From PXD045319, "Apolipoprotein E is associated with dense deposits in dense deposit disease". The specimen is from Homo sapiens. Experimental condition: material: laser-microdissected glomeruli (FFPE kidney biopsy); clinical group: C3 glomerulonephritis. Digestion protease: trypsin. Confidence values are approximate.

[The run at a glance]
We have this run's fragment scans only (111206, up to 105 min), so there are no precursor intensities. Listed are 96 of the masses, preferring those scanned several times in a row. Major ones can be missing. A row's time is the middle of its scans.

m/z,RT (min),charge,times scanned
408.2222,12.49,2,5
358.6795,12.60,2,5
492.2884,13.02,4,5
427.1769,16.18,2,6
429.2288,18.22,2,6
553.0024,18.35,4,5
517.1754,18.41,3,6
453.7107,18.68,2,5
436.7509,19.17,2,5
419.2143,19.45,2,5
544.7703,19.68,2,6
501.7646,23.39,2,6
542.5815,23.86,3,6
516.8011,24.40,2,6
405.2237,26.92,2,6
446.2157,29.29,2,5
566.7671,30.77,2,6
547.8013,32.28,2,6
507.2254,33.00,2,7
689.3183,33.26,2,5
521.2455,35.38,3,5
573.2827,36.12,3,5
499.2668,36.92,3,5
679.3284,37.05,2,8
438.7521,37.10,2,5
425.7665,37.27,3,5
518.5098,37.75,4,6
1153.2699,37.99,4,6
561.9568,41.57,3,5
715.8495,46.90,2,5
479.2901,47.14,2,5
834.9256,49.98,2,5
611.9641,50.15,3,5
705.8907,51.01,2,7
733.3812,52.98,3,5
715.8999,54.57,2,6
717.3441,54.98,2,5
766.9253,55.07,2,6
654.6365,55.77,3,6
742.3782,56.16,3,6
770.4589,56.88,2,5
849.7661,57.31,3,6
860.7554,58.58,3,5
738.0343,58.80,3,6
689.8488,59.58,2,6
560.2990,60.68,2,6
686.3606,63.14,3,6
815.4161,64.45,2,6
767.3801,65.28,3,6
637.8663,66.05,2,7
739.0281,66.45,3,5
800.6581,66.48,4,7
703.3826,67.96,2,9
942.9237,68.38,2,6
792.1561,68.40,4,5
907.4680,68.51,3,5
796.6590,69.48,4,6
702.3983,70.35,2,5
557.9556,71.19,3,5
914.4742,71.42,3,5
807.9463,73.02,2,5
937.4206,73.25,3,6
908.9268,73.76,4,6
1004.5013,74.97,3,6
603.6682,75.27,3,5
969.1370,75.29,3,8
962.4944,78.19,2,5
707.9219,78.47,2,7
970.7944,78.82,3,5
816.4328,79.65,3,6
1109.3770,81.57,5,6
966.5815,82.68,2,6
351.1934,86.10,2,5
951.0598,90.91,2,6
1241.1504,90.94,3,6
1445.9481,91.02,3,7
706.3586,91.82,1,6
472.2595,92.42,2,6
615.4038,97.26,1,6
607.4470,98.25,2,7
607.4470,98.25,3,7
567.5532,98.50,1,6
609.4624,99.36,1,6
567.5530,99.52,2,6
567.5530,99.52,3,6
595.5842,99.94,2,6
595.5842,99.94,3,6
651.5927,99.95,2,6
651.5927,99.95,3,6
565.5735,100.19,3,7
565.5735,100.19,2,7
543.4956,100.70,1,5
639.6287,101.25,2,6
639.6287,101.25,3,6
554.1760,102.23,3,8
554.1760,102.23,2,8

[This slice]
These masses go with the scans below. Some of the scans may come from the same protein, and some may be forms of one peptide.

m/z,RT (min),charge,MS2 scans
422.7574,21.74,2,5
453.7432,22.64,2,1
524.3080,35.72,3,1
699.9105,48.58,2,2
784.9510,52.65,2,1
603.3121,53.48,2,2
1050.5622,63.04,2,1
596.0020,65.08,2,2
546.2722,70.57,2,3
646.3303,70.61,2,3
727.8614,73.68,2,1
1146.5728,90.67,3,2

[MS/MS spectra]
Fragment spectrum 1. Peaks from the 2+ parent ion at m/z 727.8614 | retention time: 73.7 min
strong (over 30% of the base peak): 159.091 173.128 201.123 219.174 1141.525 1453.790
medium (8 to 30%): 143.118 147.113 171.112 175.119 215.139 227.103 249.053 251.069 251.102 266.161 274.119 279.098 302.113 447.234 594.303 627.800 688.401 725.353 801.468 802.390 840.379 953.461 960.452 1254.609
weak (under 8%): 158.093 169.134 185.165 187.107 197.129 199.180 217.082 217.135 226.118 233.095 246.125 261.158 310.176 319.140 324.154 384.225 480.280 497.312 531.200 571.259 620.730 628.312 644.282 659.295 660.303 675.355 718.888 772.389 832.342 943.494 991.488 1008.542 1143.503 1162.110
First choice: SIIGMIDMFHKY
P(correct): 99%
Competing matches: n/a
From: Protein S100-A7 (S100A7, P31151) (or a close relative)
Fragment annotation:
173.128,a2
201.123,b2
310.176,y2
447.234,y3
531.200,int DMFH
571.259,y9(2+)
594.303,y4
627.800,y10(2+)
628.312,b11-H2O(2+)
725.353,y5
840.379,y6
953.461,y7
1141.525,y9
1254.609,y10

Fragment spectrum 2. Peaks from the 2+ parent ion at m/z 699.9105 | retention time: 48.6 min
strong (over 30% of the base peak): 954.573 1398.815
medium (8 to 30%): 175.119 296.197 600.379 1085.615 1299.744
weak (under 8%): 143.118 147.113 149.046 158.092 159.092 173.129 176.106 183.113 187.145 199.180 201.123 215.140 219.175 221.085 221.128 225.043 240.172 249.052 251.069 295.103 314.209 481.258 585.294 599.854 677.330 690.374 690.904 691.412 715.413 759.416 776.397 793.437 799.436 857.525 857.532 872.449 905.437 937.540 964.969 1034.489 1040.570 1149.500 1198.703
First choice: VTIMPK[+14.0157]DIQLAR
P(correct): 90%
Competing matches: n/a
From: Histone H3.3 (H3-3A, P84243) (or a close relative)
Fragment annotation:
158.092,y1-NH3
173.129,a2
175.119,y1
183.113,b2-H2O
187.145,int TI-CO
201.123,b2
215.140,int TI
240.172,int PK[+14.0157]
296.197,b3-H2O
314.209,b3
599.854,y10(2+)
600.379,y5
690.904,parent-H2O(2+)
691.412,parent-H2O(2+) iso1
715.413,y6
799.436,b7
857.525,y7
937.540,y8-NH3
954.573,y8
1040.570,b9
1085.615,y9
1198.703,y10
1299.744,y11
1398.815,parent

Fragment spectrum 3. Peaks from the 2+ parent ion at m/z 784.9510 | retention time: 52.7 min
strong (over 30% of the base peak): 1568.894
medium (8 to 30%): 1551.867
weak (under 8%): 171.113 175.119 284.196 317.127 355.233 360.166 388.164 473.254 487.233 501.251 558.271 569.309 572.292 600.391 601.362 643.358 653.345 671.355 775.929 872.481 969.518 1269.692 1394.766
First choice: RVTIMPK[+27.9949]DIQLAR
P(correct): 25%
Competing matches: [+27.9949]-RVTIMPKDIQLAR - 5%
Too few site-determining ions to place the modification firmly.
From: Histone H3.3 (H3-3A, P84243) (or a close relative), if the peptide is right
Fragment annotation (top candidate):
175.119,y1
600.391,y5
969.518,b8
1394.766,b12
1568.894,parent

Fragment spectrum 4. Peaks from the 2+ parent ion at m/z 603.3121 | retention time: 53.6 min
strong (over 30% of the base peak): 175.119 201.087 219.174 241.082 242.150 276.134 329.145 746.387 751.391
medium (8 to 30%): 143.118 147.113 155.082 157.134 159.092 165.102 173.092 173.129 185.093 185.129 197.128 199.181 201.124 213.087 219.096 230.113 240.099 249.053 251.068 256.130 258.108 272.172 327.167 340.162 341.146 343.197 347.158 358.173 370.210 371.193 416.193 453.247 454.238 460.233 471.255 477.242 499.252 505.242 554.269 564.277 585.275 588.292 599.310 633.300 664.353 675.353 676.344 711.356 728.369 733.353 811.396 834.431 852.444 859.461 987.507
First choice: FQSAAIGALQEA
P(correct): 99%
Competing matches: n/a
From: Histone H3.3 (H3-3A, P84243) (or a close relative)
Fragment annotation:
201.087,y2-H2O
219.096,y2
230.113,int SAA
242.150,int AIG
276.134,b2
329.145,y3-H2O
343.197,int SAAI
347.158,y3
358.173,int QSAA
370.210,int GALQ
371.193,int LQE
416.193,b4-H2O
460.233,y4
477.242,a5
505.242,b5
588.292,y6
675.353,b7
728.369,b8-H2O
746.387,b8
859.461,b9
987.507,b10

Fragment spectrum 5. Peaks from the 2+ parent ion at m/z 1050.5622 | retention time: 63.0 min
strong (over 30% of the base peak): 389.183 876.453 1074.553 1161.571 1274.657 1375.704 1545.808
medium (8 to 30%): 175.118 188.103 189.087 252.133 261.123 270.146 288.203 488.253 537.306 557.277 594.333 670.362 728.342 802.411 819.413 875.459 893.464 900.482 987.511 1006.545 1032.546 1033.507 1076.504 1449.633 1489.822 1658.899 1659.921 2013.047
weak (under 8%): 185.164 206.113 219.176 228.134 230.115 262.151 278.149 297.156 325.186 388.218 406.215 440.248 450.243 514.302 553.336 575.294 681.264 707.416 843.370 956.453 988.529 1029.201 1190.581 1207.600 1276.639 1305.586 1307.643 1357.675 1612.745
First choice: TAPTALGITLSSSPTSTPELR
P(correct): 99%
Competing matches: n/a
From: Multiple PDZ domain protein (MPDZ, O75970)
Fragment annotation:
175.118,y1
189.087,int TS
252.133,b3-H2O
270.146,b3
288.203,y2
440.248,int PTALG
514.302,y4
537.306,b6-H2O
553.336,int PTALGI
594.333,b7-H2O
707.416,b8-H2O
900.482,y8
987.511,y9
1074.553,y10
1161.571,y11
1274.657,y12
1357.675,y13-H2O
1375.704,y13
1545.808,y15
1658.899,y16

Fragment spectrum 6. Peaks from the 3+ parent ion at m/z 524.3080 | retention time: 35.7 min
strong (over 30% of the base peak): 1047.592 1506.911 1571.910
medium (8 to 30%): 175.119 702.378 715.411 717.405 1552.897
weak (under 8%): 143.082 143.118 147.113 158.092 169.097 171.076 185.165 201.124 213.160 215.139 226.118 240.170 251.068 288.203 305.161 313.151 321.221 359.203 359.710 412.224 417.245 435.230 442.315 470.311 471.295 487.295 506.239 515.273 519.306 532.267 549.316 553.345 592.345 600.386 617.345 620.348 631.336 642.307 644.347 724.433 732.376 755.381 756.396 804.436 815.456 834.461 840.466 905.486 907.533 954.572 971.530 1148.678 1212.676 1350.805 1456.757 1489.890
First choice: RVTIM[+15.9949]PK[+14.0157]DIQLAR
P(correct): 40%
Competing matches: n/a
From: Histone H3.3 (H3-3A, P84243) (or a close relative), if the peptide is right
Fragment annotation:
158.092,y1-NH3
175.119,y1
442.315,a4
470.311,b4
487.295,y4
553.345,b5-CH4SO
600.386,y5
617.345,b5
715.411,y6
907.533,b8-CH4SO
954.572,y8
971.530,b8
1148.678,b10-CH4SO
1212.676,b10
1350.805,y12-CH4SO

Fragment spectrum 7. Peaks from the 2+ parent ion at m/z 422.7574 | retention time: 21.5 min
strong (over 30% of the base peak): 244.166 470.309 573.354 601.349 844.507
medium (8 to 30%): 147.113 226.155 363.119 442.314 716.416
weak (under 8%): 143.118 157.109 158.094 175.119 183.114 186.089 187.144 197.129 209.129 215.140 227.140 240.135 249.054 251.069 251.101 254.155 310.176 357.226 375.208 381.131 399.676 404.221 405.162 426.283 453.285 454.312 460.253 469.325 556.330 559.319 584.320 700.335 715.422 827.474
First choice: RVTIMPK
P(correct): 95%
Competing matches: n/a
From: Histone H3.3 (H3-3A, P84243) (or a close relative)
Fragment annotation:
147.113,y1
187.144,int TI-CO
197.129,int TI-H2O
215.140,int TI
226.155,y2-H2O
227.140,y2-NH3
244.166,y2
357.226,b3
375.208,y3
442.314,a4
453.285,b4-NH3
470.309,b4
573.354,a5
584.320,b5-NH3
601.349,b5
844.507,parent

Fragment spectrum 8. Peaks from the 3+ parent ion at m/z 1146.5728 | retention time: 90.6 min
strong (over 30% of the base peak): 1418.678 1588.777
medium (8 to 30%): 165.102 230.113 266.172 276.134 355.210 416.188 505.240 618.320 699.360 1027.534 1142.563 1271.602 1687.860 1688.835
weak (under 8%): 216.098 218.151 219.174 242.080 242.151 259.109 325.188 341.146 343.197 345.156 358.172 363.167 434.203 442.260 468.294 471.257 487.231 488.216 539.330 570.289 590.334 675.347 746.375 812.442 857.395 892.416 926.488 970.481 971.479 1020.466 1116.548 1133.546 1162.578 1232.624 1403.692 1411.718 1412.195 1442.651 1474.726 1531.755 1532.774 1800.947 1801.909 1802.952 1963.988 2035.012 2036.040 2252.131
Relative to scan 4, the neutral mass is about 2232.09 Da heavier. Shared peaks include scan 4's b2, b5, b7 and b8.
First choice: FQSAAIGALQEASEAYLVGLFEDTNLC[+57.0215]AIHAK
P(correct): 99%
Competing matches: n/a
From: Histone H3.3 (H3-3A, P84243)
Fragment annotation:
216.098,int QS
218.151,y2
230.113,int SAA
242.151,int LQ
259.109,b2-NH3
276.134,b2
343.197,int SAAI
345.156,b3-H2O
355.210,y3
358.172,int QSAA
363.167,b3
416.188,b4-H2O
434.203,b4
468.294,y4
487.231,b5-H2O
488.216,b5-NH3
505.240,b5
539.330,y5
618.320,b6
675.347,b7
699.360,y6
746.375,b8
812.442,y7
926.488,y8
970.481,b10-NH3
971.479,b10-NH3 iso1
1027.534,y9
1116.548,b11
1142.563,y10
1271.602,y11
1403.692,b14
1418.678,y12
1474.726,b15
1531.755,y13
1588.777,y14
1687.860,y15
1800.947,y16
1963.988,y17
2035.012,y18

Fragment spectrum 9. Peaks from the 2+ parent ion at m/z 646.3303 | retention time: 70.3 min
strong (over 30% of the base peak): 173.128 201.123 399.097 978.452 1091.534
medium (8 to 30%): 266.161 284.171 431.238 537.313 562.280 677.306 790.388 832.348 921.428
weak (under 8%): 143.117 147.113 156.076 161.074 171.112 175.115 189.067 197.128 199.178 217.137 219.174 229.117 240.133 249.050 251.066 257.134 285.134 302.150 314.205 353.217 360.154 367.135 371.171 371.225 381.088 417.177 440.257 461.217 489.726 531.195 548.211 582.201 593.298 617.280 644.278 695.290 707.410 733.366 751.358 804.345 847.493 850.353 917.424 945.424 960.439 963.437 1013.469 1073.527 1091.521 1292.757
Relative to scan 1, this peptide measures about 163.06 Da lighter. Shared peaks include scan 1's b2. Shifted by that mass: that scan's y2 to 147.113 (y1 here), y3 to 284.171 (y2 here), y4 to 431.238 (y3 here), y5 to 562.280 (y4 here), y6 to 677.306 (y5 here).
First choice: SIIGMIDMFHK
P(correct): 99%
Competing matches: n/a
From: Protein S100-A7 (S100A7, P31151) (or a close relative)
Fragment annotation:
143.117,int IG-CO
147.113,y1
161.074,int GM-CO
171.112,int IG
173.128,a2
189.067,int GM
201.123,b2
229.117,int ID
266.161,y2-H2O
284.171,y2
285.134,int FH
302.150,int IGM
314.205,b3
353.217,b4-H2O
371.225,b4
417.177,int GMID
431.238,y3
461.217,y7(2+)
489.726,y8(2+)
562.280,y4
677.306,y5
790.388,y6
921.428,y7
960.439,y8-H2O
978.452,y8
1073.527,y9-H2O
1091.534,y9
Probably mixed in: DNHLLGTFDLTGIPPAPR, 3+, precursor 645.34. Ions: b3 367.135, y4 440.257, y5 537.313, b5 593.298, b9 1013.469

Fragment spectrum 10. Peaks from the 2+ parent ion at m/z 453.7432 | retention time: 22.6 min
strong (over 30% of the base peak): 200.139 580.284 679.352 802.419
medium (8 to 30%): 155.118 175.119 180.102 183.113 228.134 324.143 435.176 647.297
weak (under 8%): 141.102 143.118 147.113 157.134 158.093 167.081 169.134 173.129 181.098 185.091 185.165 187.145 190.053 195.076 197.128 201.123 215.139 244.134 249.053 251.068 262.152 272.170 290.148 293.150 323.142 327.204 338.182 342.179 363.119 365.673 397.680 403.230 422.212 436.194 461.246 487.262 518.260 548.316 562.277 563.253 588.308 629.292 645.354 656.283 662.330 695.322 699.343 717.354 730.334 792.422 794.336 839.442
First choice: NIVQNYR
P(correct): 95%
Competing matches: n/a
From: Sideroflexin-3 (SFXN3, Q9BWM7)
Fragment annotation:
158.093,y1-NH3
175.119,y1
200.139,a2
228.134,b2
327.204,b3
338.182,y2
342.179,int VQN
563.253,y4-NH3
580.284,y4
662.330,y5-NH3
679.352,y5
Probably mixed in: LM[+15.9949]EDLDR, 2+, precursor 454.21. Ions: y2 290.148, y3 403.230, y4 518.260, y5 647.297, y6 794.336

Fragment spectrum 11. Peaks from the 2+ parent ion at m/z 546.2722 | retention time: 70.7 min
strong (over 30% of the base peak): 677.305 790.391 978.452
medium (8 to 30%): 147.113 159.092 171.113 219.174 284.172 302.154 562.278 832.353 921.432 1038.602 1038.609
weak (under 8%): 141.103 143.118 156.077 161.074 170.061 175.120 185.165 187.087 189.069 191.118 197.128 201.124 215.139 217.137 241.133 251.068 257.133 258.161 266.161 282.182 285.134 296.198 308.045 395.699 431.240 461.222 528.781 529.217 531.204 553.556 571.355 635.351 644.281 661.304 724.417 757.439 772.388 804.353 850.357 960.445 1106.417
Relative to scan 9, the neutral mass is about 200.12 Da lighter. Shared peaks include scan 9's y2, y3, y4, y5, y6, y7, y7(2+) and y8. Shifted by that mass: that scan's b4 to 171.113 (b2 here).
First choice: IGMIDMFHK
P(correct): 99%
Competing matches: n/a
From: Protein S100-A7 (S100A7, P31151) (or a close relative)
Fragment annotation:
143.118,a2
147.113,y1
161.074,int GM-CO
171.113,b2
189.069,int GM
266.161,y2-H2O
284.172,y2
285.134,int FH
302.154,b3
395.699,y6(2+)
431.240,y3
461.222,y7(2+)
531.204,int DMFH
562.278,y4
661.304,b6
677.305,y5
790.391,y6
921.432,y7
960.445,y8-H2O
978.452,y8

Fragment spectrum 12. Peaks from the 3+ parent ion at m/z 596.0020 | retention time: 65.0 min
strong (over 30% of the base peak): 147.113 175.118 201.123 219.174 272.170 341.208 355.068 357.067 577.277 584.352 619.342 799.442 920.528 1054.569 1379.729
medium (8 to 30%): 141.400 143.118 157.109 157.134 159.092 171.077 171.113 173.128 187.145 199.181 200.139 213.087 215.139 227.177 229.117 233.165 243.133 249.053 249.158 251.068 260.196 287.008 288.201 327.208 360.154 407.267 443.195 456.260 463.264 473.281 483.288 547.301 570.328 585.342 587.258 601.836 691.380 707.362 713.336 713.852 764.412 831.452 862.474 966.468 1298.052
First choice: RGIEKPPFELPDFIK
P(correct): 99%
Competing matches: n/a
From: Splicing factor 3B subunit 2 (SF3B2, Q13435)
Fragment annotation:
147.113,y1
260.196,y2
327.208,b3
341.208,b6(2+)
360.154,int PDF
407.267,y3
456.260,b4
463.264,b8(2+)
584.352,b5
601.836,y10(2+)
619.342,y5
1054.569,b9
1379.729,b12

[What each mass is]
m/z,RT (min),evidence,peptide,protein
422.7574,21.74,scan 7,RVTIMPK,H3-3A (or a close relative)
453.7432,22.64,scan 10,NIVQNYR,SFXN3
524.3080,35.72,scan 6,RVTIM[+15.9949]PK[+14.0157]DIQLAR (only a guess),"H3-3A (or a close relative), if the peptide is right"
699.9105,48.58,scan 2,VTIMPK[+14.0157]DIQLAR,H3-3A (or a close relative)
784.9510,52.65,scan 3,RVTIMPK[+27.9949]DIQLAR (only a guess),"H3-3A (or a close relative), if the peptide is right"
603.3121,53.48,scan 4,FQSAAIGALQEA,H3-3A (or a close relative)
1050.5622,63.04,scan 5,TAPTALGITLSSSPTSTPELR,MPDZ
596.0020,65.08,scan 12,RGIEKPPFELPDFIK,SF3B2
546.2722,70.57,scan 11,IGMIDMFHK,S100A7 (or a close relative)
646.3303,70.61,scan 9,SIIGMIDMFHK,S100A7 (or a close relative)
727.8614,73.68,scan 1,SIIGMIDMFHKY,S100A7 (or a close relative)
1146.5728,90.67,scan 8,FQSAAIGALQEASEAYLVGLFEDTNLC[+57.0215]AIHAK,H3-3A

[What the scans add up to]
- Scans 1, 9 and 11: 3 peptides of Protein S100-A7 (S100A7, P31151). These scans cover residues 9-20 of its 101 residues. Each could also come from a close relative.
- Scans 2, 4, 7 and 8: 4 peptides of Histone H3.3 (H3-3A, P84243). These scans cover residues 85-129 of its 136 residues. 3 of the peptides could also come from a close relative. Scans 3 and 6 may belong here too.